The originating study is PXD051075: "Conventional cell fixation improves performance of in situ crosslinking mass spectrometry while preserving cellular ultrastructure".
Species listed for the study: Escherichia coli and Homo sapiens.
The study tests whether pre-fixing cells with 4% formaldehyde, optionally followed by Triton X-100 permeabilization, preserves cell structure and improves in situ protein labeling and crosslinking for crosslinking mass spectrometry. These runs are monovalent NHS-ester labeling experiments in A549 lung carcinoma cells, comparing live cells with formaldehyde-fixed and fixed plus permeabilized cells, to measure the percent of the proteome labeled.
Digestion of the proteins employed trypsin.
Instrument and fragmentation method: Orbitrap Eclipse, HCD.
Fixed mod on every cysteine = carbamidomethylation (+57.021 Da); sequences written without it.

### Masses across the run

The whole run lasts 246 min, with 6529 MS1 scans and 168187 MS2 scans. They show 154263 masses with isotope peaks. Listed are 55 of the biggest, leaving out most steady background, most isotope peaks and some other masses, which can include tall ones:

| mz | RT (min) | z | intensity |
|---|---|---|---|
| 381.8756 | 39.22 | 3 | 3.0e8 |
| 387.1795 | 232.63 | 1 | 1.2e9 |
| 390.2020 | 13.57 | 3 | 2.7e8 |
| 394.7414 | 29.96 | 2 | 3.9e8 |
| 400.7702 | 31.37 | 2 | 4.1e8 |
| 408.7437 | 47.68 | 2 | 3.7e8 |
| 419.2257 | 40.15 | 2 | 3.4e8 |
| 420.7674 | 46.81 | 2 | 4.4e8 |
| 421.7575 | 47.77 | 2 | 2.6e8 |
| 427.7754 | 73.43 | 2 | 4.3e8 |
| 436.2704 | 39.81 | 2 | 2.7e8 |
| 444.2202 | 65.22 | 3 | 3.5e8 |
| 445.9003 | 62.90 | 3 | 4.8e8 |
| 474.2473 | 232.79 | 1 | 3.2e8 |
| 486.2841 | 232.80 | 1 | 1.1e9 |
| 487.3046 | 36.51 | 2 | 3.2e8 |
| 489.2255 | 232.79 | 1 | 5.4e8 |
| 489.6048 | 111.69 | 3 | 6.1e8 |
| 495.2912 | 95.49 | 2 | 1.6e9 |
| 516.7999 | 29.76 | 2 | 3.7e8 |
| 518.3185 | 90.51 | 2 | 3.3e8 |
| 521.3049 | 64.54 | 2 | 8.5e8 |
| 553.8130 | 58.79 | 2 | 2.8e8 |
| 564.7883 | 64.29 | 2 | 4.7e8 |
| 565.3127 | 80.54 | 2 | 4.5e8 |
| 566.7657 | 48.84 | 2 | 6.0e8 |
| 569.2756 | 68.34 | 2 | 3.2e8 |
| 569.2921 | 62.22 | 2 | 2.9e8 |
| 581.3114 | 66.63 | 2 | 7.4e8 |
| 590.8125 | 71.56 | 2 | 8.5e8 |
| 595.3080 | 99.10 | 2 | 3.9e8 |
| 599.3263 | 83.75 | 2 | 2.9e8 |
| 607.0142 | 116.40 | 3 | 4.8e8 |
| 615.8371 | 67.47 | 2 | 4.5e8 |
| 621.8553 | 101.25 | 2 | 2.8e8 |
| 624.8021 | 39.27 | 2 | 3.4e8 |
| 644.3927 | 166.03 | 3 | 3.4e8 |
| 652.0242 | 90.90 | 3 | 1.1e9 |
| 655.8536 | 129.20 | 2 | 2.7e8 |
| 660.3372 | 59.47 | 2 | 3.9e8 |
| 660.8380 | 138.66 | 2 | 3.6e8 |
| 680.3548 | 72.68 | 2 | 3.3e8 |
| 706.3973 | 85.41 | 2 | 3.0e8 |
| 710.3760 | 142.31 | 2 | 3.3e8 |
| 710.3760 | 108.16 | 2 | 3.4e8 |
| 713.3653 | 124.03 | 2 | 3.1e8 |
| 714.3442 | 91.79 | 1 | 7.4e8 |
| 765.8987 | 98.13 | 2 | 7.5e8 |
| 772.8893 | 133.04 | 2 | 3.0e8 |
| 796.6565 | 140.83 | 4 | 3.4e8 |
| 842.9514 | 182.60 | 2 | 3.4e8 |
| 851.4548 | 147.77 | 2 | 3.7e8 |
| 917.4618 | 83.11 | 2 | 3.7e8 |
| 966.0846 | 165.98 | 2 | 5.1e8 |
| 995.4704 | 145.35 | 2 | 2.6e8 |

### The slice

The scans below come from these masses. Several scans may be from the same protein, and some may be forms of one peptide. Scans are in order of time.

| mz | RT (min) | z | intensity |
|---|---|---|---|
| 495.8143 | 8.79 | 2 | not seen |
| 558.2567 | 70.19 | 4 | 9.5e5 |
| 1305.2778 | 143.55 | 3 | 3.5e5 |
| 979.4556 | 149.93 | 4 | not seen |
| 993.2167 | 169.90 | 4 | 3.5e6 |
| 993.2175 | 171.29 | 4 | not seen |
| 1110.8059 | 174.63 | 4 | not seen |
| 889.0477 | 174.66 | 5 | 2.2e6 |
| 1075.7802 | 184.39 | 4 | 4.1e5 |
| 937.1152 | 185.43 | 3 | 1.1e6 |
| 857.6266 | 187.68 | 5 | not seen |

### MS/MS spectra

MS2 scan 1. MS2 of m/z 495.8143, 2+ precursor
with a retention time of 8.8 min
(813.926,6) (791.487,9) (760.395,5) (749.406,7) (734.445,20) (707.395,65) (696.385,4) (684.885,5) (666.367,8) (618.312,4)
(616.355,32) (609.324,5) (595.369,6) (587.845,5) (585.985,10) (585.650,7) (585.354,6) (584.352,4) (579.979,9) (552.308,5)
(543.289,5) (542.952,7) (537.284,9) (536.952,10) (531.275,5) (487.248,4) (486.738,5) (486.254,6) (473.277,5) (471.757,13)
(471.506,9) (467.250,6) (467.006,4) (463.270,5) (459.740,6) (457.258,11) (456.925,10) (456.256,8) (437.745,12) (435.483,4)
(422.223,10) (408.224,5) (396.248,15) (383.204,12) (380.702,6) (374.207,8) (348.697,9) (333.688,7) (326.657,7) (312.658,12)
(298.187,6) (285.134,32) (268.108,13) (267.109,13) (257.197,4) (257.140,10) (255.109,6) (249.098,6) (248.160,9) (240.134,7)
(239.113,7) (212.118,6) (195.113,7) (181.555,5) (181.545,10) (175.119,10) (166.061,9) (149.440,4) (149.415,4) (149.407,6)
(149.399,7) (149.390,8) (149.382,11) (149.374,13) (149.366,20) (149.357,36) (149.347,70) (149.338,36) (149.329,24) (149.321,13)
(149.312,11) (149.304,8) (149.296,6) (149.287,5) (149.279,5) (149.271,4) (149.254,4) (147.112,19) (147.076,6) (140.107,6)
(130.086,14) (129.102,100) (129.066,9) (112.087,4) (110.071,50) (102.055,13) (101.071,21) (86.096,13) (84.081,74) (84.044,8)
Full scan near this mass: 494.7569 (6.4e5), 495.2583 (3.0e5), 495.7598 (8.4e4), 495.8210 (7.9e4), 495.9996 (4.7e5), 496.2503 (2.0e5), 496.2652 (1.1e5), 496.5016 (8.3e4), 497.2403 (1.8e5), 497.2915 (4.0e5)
Possible identities: not identified

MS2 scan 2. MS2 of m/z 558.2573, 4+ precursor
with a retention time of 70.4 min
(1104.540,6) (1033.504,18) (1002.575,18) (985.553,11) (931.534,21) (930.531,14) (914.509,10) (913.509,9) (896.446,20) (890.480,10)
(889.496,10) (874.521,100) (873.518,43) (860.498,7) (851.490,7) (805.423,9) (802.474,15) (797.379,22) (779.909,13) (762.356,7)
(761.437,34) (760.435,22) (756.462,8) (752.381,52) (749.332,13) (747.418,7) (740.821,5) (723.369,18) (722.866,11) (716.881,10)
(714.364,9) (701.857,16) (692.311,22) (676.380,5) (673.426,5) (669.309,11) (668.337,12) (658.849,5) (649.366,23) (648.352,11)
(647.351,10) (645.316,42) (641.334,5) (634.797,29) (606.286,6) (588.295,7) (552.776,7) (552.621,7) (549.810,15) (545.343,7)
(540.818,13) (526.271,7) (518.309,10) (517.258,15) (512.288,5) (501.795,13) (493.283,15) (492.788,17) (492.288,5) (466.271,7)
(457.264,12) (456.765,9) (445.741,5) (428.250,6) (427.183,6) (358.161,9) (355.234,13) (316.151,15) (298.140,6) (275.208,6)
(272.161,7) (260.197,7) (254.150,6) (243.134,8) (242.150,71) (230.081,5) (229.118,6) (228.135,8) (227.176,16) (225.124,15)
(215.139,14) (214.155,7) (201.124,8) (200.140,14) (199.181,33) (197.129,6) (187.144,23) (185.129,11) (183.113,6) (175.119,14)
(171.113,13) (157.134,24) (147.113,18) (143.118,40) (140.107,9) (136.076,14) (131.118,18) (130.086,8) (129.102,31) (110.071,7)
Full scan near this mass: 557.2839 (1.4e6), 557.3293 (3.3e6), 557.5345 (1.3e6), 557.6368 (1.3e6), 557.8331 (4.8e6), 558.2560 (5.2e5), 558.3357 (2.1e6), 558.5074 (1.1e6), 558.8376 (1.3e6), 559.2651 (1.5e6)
Possible identities:
1. AKIDMSSNN[Deamidated]GCMRDPTLYR (0.90)
Assigned peaks:
ion	m/z
y10 2+	634.797
y5	649.366
y11 2+	692.311
b2	200.140
y1	175.119
immonium Y	136.076
y12 2+	749.332
y8 2+	526.271
b4	428.250
y9 2+	606.286
b2-NH3	183.113
y12-NH3 2+	740.821

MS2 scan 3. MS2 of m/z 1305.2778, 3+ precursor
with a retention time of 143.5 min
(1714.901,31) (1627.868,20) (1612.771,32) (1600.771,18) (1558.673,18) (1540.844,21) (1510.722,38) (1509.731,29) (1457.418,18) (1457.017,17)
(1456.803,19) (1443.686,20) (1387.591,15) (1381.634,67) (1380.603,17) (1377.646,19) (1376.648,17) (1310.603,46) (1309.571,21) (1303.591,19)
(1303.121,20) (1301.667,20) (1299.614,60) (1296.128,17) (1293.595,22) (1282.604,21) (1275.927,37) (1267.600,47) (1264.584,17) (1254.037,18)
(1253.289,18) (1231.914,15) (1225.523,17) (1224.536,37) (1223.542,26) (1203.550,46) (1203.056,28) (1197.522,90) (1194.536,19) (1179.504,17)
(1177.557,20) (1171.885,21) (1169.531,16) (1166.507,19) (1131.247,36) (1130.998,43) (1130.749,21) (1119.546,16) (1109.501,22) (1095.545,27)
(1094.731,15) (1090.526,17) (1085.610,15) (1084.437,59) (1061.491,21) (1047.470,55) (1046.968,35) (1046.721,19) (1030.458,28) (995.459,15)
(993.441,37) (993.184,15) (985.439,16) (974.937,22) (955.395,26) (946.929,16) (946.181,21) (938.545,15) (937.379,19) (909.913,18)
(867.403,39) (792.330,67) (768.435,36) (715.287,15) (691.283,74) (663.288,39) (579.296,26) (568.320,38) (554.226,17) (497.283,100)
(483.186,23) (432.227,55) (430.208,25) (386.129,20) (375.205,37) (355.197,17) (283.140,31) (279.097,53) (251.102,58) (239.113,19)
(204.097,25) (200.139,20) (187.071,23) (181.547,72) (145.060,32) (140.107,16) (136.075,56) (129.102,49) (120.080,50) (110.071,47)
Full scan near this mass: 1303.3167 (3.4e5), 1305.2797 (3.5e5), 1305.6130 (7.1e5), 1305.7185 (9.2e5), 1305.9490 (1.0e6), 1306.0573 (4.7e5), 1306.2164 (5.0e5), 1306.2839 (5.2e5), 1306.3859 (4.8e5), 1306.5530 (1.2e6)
Possible identities:
1. DYFGAHTYELLAKPGQFIHTNWTGHGGTVSSSSYNA (0.90)
Assigned peaks:
ion	m/z
b10	1197.522
b6	691.283
b12	1381.634
b7	792.330
b9	1084.437
a2	251.102
immonium Y	136.075
b2	279.097
immonium F	120.080
immonium H	110.071
y23 2+ 13C	1203.550
b11	1310.603
a6	663.288
b13 13C	1510.722
int(PGQ)	283.140
b13	1509.731
y23 2+	1203.056
b8	955.395
int(PGQF)	430.208
y2	204.097
b4	483.186
y2-NH3	187.071
a11	1282.604
y12	1166.507
b8-H2O	937.379
y23-NH3 2+	1194.536
b10-H2O	1179.504
b5	554.226
a10	1169.531
y7	715.287

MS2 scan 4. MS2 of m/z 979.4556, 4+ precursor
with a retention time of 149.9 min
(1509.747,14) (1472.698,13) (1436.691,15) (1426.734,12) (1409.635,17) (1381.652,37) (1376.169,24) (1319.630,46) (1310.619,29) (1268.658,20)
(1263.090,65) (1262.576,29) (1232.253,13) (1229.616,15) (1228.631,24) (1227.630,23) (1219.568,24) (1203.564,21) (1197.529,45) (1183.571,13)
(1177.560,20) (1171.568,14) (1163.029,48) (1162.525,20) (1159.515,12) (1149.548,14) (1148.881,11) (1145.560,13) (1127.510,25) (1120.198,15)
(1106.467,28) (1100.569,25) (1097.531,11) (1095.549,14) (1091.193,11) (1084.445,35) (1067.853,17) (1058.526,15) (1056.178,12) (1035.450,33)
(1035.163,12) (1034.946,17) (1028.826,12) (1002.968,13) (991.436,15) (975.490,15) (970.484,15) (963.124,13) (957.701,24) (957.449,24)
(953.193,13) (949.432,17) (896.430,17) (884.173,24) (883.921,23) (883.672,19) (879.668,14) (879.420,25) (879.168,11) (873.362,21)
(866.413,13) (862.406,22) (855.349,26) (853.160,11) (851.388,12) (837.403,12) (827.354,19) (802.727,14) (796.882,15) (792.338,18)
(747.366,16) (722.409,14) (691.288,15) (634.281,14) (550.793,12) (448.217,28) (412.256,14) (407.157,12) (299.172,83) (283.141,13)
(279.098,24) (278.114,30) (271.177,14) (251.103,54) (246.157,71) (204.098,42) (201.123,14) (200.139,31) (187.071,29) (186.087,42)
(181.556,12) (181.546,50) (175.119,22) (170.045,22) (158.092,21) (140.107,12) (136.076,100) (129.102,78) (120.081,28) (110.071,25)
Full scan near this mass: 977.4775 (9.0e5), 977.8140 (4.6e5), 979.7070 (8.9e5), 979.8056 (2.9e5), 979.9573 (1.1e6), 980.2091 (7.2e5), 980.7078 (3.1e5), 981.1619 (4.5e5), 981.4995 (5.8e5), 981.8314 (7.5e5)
Relative to scan 3, the neutral mass is about 0.98 Da heavier. Recurring here: scan 3's b6, b7, b9, b10, b11, b12, b13 and y2. Moved by the same mass, divided by the ion's charge: scan 3's y23 2+ to 1203.564.
Possible identities:
1. DYFGAHTYELLAKPGQFIHTN[Deamidated]WTGHGGTVSSSSYNA (0.50)
2. DYFGAHTYELLAKPGQ[Deamidated]FIHTNWTGHGGTVSSSSYNA (0.10)
3. something else (0.40)
Too few site-determining ions to place the modification firmly.
Assigned peaks for the leading candidate:
ion	m/z
immonium Y	136.076
a2	251.103
b10	1197.529
y2	204.098
y2-H2O	186.087
b12	1381.652
b9	1084.445
y2-NH3	187.071
b11	1310.619
immonium F	120.081
y17-NH3 2+	855.349
immonium H	110.071
b2	279.098
y23 2+	1203.564
b7	792.338
b16 2+	896.430
b6	691.288
b13	1509.747
int(PGQ)	283.141
b20 2+	1145.560
b33 3+	1183.571

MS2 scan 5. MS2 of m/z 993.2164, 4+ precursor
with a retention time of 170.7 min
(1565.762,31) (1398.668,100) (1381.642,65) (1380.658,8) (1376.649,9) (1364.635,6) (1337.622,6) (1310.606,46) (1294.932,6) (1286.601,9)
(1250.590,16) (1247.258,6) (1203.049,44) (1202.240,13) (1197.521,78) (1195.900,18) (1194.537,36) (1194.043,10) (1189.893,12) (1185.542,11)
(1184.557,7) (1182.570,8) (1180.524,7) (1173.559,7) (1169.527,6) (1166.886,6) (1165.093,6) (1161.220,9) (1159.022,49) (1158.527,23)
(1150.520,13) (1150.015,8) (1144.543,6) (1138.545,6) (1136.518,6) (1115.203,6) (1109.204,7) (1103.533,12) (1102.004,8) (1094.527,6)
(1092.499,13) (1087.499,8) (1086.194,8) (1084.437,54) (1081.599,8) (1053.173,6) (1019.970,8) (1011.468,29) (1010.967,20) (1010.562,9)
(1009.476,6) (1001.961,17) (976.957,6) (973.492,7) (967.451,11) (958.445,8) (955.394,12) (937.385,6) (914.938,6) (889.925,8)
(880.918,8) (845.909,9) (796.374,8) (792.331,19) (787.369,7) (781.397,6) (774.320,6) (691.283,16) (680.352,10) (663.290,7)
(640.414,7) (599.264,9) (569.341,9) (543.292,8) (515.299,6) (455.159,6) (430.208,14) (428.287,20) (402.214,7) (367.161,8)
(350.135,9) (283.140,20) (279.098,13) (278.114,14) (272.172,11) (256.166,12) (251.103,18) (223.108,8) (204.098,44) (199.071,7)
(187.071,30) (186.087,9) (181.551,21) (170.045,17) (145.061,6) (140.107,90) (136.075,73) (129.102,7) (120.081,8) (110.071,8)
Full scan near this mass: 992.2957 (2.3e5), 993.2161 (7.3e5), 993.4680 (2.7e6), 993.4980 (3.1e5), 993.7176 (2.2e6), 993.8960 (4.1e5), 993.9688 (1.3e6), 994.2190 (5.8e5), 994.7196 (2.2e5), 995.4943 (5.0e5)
Possible identities:
1. DYFGAHTYELLAK[Propionyl]PGQFIHTNWTGHGGTVSSSSYNA (0.40)
2. something else (0.60)
Assigned peaks:
ion	m/z
b10	1197.521
immonium Y	136.075
b12	1381.642
b9	1084.437
b11	1310.606
y2	204.098
y23 2+	1203.049
y23-NH3 2+	1194.537
b13	1565.762
y2-NH3	187.071
int(PGQ)	283.140
b7	792.331
a2	251.103
b6	691.283
int(YN)	278.114
int(PGQF)	430.208
b2	279.098
b8	955.394
int(AK[Propionyl])	256.166
int(PGQFIH)	680.352
y23-H2O 2+	1194.043
y3-NH3	350.135
y2-H2O	186.087
b10 2+	599.264
y24-NH3 2+	1286.601
immonium F	120.081
int(PGQFI)	543.292
immonium H	110.071
y3	367.161
a6	663.290
b8-H2O	937.385
a10	1169.527
b7-H2O	774.320

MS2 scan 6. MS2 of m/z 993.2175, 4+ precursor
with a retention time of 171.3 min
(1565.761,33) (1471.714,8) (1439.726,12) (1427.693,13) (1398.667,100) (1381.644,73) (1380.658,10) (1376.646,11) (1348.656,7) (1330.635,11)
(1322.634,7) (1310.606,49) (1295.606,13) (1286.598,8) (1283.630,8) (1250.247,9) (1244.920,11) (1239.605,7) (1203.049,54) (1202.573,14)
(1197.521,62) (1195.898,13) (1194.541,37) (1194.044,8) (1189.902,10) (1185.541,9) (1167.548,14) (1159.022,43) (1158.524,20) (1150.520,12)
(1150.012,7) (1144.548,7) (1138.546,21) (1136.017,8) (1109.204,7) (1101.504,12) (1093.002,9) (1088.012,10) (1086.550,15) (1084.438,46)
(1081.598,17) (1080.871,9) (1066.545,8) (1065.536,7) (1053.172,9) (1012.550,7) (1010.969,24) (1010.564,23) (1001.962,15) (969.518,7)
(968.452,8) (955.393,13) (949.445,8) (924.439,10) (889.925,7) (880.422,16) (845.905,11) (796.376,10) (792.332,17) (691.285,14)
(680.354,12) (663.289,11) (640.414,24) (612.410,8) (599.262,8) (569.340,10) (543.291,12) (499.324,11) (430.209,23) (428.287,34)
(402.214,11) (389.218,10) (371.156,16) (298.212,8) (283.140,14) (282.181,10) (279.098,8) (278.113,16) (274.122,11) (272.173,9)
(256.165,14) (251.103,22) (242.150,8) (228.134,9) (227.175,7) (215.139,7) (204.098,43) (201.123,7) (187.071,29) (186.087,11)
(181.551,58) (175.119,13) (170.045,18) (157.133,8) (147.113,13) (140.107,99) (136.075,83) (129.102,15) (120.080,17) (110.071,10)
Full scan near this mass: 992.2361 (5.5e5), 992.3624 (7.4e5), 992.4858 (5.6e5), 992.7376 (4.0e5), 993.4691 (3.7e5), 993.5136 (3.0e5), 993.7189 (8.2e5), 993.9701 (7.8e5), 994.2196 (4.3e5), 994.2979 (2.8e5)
Possible identities:
1. DYFGAHTYELLAK[Propionyl]PGQFIHTNWTGHGGTVSSSSYNA (0.40)
2. something else (0.60)
Assigned peaks:
ion	m/z
immonium Y	136.075
b12	1381.644
b10	1197.521
y23 2+	1203.049
b11	1310.606
b9	1084.438
y2	204.098
y23-NH3 2+	1194.541
b13	1565.761
y2-NH3	187.071
int(PGQF)	430.209
a2	251.103
immonium F	120.080
b7	792.332
int(PGQ)	283.140
b6	691.285
b8	955.393
int(PGQFIH)	680.354
int(PGQFI)	543.291
a6	663.289
y25 2+	1330.635
y2-H2O	186.087
int(QFI)	389.218
immonium H	110.071
y24-NH3 2+	1286.598
b2	279.098
int(LLA)	298.212
b10 2+	599.262
y23-H2O 2+	1194.044

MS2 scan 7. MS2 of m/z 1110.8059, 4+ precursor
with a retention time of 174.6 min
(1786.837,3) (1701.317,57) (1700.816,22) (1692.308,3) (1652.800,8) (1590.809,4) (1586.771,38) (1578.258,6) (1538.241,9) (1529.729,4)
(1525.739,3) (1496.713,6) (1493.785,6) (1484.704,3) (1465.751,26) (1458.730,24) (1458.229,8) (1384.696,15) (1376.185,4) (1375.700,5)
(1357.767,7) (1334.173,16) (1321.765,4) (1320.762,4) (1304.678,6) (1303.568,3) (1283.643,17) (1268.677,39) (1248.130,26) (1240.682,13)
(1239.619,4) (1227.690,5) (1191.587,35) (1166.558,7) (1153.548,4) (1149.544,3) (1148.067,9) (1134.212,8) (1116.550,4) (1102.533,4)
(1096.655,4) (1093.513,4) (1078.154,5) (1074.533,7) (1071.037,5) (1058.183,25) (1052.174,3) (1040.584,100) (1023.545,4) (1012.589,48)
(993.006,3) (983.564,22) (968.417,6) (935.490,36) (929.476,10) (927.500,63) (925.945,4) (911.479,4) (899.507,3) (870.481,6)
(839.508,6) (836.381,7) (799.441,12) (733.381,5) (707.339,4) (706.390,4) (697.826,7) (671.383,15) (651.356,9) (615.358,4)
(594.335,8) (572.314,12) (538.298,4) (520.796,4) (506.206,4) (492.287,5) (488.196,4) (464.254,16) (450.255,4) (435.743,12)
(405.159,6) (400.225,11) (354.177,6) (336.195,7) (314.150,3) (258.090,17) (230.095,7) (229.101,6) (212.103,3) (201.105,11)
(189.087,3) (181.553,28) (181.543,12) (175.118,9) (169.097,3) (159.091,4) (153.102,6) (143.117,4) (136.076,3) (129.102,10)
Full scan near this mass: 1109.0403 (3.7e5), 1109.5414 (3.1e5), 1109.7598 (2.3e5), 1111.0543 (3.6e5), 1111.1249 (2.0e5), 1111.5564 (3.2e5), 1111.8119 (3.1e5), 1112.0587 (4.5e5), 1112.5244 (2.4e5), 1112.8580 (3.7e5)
Possible identities:
1. RAVSTGVQAGIPMPCFTTALSFYDGYRHEMLPASLIQAQR (0.99)
Assigned peaks:
ion	m/z
b11	1040.584
b10	927.500
y29 2+ 13C	1701.317
a11	1012.589
b13	1268.677
y27 2+	1586.771
y16 2+	935.490
y20 2+	1191.587
y21 2+	1248.130
y27 3+	1058.183
y25 2+ 13C	1458.730
y9	983.564
y29 2+	1700.816
y22 2+	1283.643
int(PC)	258.090
b10 2+	464.254
y23 2+	1334.173
b7	671.383
y24 2+	1384.696
a13	1240.682
b6	572.314
b9 2+	435.743
b8	799.441
b8 2+	400.225
int(PM-CO)	201.105
y26 2+	1538.241
y1	175.118
y19 2+	1148.067
y25 2+	1458.229
y29 3+	1134.212
b7 2+	336.195
int(PC-CO)	230.095
y18 2+	1074.533
int(PCF)	405.159
y13	1493.785
b9	870.481
y27-NH3 2+	1578.258
int(PM)	229.101
y24-H2O 2+	1375.700
y9 2+	492.287
y11	1227.690
b11 2+	520.796
int(PCFT)	506.206
y24-NH3 2+	1376.185
y10	1096.655
y21-NH3 2+	1239.619
y26-NH3 2+	1529.729
y5	615.358
int(PA)	169.097
y29-NH3 2+	1692.308
y17 2+	993.006
a10	899.507
immonium Y	136.076
int(ST)	189.087

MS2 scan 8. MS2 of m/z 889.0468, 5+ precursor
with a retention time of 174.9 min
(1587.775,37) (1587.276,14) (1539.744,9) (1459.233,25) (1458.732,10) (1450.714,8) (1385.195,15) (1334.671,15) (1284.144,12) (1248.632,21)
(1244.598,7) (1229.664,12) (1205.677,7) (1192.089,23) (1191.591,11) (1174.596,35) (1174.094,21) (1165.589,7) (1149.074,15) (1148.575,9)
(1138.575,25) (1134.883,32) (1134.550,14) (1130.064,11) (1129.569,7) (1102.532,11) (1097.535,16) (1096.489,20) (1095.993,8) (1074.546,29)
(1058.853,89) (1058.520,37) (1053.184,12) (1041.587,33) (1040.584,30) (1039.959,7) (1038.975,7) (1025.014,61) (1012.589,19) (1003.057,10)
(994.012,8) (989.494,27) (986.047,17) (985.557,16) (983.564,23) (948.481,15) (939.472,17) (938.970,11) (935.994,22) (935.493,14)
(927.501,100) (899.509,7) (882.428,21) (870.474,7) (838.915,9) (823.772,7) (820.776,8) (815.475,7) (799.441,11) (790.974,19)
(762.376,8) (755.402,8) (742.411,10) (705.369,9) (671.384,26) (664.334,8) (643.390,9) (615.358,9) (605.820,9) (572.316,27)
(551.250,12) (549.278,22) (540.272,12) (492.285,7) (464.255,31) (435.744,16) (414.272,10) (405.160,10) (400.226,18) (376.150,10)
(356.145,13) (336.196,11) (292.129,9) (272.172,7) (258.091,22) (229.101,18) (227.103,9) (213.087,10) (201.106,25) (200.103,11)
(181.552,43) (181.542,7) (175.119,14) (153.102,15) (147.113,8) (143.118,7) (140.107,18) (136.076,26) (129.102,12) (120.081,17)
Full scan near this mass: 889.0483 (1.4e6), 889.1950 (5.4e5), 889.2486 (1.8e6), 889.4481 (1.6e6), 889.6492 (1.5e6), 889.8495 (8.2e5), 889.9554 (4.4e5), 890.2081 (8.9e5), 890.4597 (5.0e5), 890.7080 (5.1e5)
Possible identities:
1. RAVSTGVQAGIPMPCFTTALSFYDGYRHEMLPASLIQAQR with an M+1 precursor (0.30)
2. something else (0.70)
Assigned peaks:
ion	m/z
b10	927.501
b11 13C	1041.587
b10 2+	464.255
b11	1040.584
y18 2+	1074.546
b6	572.316
immonium Y	136.076
b7	671.384
b22-NH3 2+	1138.575
y9	983.564
y20 2+ 13C	1192.089
y16 2+ 13C	935.994
a11	1012.589
b8 2+	400.226
immonium F	120.081
b9 2+	435.744
y1	175.119
y16 2+	935.493
b7 2+	336.196
b8	799.441
y20 2+	1191.591
int(PCF)	405.160
a7	643.390
y5	615.358
b9	870.474
a10	899.509
y9 2+	492.285
y7	815.475

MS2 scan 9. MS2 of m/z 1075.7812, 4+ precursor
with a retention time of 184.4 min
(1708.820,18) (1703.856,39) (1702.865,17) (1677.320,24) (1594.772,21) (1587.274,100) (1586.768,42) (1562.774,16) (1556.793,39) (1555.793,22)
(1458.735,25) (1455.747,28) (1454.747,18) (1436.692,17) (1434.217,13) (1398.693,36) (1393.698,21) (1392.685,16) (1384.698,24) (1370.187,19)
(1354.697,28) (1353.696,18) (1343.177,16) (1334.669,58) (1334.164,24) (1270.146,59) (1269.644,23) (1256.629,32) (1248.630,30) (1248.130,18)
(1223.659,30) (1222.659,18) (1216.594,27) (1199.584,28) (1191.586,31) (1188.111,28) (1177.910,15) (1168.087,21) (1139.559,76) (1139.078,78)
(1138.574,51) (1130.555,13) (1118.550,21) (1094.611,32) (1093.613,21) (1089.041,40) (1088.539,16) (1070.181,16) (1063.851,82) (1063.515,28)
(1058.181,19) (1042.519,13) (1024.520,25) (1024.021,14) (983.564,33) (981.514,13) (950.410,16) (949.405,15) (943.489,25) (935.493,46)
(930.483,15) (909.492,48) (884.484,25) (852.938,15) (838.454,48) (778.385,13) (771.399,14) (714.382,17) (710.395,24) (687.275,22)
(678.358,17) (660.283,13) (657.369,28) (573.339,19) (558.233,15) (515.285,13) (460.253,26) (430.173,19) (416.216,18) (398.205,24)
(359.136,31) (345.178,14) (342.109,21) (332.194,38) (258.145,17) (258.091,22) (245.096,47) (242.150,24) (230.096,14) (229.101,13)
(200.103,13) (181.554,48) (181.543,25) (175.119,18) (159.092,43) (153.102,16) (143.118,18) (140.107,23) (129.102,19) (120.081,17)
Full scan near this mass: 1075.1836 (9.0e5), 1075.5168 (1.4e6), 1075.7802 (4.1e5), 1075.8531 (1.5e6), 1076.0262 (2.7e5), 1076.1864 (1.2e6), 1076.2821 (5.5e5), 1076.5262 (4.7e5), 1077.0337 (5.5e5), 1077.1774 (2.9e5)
Compared with scan 7, this peptide measures about 140.10 Da lighter. Recurring here: scan 7's y9, y16 2+, y20 2+, y21 2+, y23 2+, y24 2+, y27 2+ and y27 3+.
Possible identities:
1. AVSTGVQAGIPM[Oxidation]PCFTTALSFYDGYRHEMLPASLIQAQR (0.90)
Assigned peaks:
ion	m/z
y27 2+ 13C	1587.274
y19-H2O 2+	1139.078
y29 3+	1139.559
y23 2+ 13C	1334.669
y16 2+	935.493
y27 2+	1586.768
y9	983.564
y20 2+	1191.586
y21 2+ 13C	1248.630
b10	884.484
int(AGI)	242.150
y23 2+	1334.164
b5-H2O	398.205
y24 2+	1384.698
y27 3+	1058.181
y29 2+	1708.820
b5	416.216
y21 2+	1248.130
y1	175.119
a2	143.118
immonium F	120.081
b3	258.145
b8	714.382
b2-H2O	153.102
b9	771.399
int(VSTG)	345.178
b6	515.285

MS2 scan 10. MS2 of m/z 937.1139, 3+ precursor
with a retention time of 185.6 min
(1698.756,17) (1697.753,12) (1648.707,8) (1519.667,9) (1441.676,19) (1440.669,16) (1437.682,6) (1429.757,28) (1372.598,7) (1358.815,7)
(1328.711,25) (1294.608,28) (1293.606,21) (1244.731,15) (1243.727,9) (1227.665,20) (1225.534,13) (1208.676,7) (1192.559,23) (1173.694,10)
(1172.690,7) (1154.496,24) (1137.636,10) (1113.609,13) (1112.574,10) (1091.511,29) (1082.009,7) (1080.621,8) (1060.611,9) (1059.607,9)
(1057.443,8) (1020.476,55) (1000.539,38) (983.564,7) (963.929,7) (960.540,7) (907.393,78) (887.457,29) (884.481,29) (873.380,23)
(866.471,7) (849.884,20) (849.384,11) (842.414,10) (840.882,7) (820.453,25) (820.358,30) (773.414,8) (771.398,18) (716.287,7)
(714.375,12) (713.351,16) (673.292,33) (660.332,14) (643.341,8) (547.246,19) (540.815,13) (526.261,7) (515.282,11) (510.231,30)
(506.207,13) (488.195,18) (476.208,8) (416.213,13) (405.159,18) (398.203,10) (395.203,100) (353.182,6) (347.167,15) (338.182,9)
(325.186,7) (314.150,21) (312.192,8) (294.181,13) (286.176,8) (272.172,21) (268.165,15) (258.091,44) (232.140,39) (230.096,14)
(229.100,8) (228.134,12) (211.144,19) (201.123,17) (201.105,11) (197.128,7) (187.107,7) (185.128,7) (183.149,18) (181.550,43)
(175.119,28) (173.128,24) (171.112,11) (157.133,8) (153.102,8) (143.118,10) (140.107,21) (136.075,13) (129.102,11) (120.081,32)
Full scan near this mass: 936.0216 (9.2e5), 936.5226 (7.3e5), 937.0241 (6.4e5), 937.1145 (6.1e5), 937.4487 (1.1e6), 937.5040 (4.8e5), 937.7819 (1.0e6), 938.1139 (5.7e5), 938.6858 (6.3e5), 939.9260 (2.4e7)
Against scan 9, the neutral mass is about 1490.78 Da lighter. The peaks in common include that scan's b5, b6, b8, b9, b10 and y1.
Possible identities:
1. AVSTGVQAGIPMPCFTTALSFYDGYR (0.99)
Assigned peaks:
ion	m/z
y3	395.203
y7	907.393
y8	1020.476
y5	673.292
immonium F	120.081
y4	510.231
y6	820.358
b10	884.481
y9	1091.511
y1	175.119
y11 13C	1294.608
y10	1192.559
y11	1293.606
y14 2+ 13C	849.884
y12 13C	1441.676
int(PCF)	405.159
b9	771.398
y14 13C	1698.756
y12	1440.669
int(GIP)	268.165
int(PCFT)	506.207
immonium Y	136.075
b5	416.213
b8	714.375
y14	1697.753
b6	515.282
b2	171.112
y14 2+	849.384
b5-H2O	398.203
a2	143.118
b12	1112.574
y2	338.182
b7	643.341
int(TAL)	286.176
b2-H2O	153.102
b10-H2O	866.471

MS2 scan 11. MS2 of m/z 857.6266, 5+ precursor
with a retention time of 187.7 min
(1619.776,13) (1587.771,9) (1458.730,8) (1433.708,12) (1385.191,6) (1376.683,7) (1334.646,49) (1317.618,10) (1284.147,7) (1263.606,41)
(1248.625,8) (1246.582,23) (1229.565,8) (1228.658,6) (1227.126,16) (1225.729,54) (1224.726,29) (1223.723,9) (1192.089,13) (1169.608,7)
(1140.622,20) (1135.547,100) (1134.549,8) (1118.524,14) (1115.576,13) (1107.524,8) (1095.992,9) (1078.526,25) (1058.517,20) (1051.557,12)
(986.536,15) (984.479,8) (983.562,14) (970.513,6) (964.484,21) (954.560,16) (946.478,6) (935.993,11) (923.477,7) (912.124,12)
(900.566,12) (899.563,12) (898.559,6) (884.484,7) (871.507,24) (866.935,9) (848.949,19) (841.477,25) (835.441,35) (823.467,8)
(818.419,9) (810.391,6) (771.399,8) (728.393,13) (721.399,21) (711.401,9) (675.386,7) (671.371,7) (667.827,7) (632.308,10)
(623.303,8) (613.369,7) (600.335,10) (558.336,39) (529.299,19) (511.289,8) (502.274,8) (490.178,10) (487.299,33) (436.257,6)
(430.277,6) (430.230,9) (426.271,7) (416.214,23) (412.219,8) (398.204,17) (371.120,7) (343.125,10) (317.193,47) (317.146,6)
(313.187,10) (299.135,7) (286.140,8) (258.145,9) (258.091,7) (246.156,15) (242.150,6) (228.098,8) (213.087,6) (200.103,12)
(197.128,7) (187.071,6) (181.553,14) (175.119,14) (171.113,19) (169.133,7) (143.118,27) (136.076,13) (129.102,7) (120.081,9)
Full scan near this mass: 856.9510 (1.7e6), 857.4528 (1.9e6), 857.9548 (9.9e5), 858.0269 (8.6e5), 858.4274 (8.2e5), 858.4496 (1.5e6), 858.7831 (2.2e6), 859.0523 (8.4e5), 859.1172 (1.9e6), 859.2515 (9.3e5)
Against scan 9, the neutral mass is about 16.00 Da lighter. Recurring here: scan 9's b3, b5, b9, b10, y1 and y9.
Possible identities:
1. AVSTGVQAGIPMPCFTTALSFYDGYRHEMLPASLIQAQR (0.60)
2. something else (0.40)
Assigned peaks:
ion	m/z
a2	143.118
b5	416.214
b2	171.113
b5-H2O	398.204
y1	175.119
y9	983.562
immonium Y	136.076
b3	258.145
immonium F	120.081
y4	502.274
b9	771.399
b10	884.484
Probably co-isolated: AVSSAIAQLLGEVAQGNENYAGIAAR [z=3] - y2 246.156, y3 317.193, y4 430.277, y5 487.299, b6 529.299, y6 558.336, b7 600.335, y7 721.399, b8 728.393, y8 835.441, b9 841.477, b10 954.560, y9 964.484, y10 1078.526, y11 1135.547, b12 1140.622, y12 1263.606, y13 1334.646, y14 1433.708, y16 1619.776

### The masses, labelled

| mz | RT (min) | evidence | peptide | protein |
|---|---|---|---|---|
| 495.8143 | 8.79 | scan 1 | unknown | - |
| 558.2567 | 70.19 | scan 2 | AKIDMSSNN[Deamidated]GCMRDPTLYR | EPRS1 |
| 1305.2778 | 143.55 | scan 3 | DYFGAHTYELLAKPGQFIHTNWTGHGGTVSSSSYNA | PGD |
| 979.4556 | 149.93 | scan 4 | DYFGAHTYELLAKPGQFIHTN[Deamidated]WTGHGGTVSSSSYNA (uncertain) | PGD, if the peptide is right |
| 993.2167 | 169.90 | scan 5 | DYFGAHTYELLAK[Propionyl]PGQFIHTNWTGHGGTVSSSSYNA (only a guess) | PGD, if the peptide is right |
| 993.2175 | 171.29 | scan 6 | DYFGAHTYELLAK[Propionyl]PGQFIHTNWTGHGGTVSSSSYNA (only a guess) | PGD, if the peptide is right |
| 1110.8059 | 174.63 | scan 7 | RAVSTGVQAGIPMPCFTTALSFYDGYRHEMLPASLIQAQR | PGD |
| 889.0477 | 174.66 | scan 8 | RAVSTGVQAGIPMPCFTTALSFYDGYRHEMLPASLIQAQR with an M+1 precursor (only a guess) | PGD, if the peptide is right |
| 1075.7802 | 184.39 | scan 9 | AVSTGVQAGIPM[Oxidation]PCFTTALSFYDGYRHEMLPASLIQAQR | PGD |
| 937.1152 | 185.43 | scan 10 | AVSTGVQAGIPMPCFTTALSFYDGYR | PGD |
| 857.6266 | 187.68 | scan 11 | AVSTGVQAGIPMPCFTTALSFYDGYRHEMLPASLIQAQR (uncertain) | PGD, if the peptide is right |

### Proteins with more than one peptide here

- Scans 3, 7, 9 and 10: 4 peptides of 6-phosphogluconate dehydrogenase, decarboxylating (PGD, P52209). These scans cover residues 408-483 of its 483 residues. Scans 4, 5, 6, 8 and 11 may belong here too.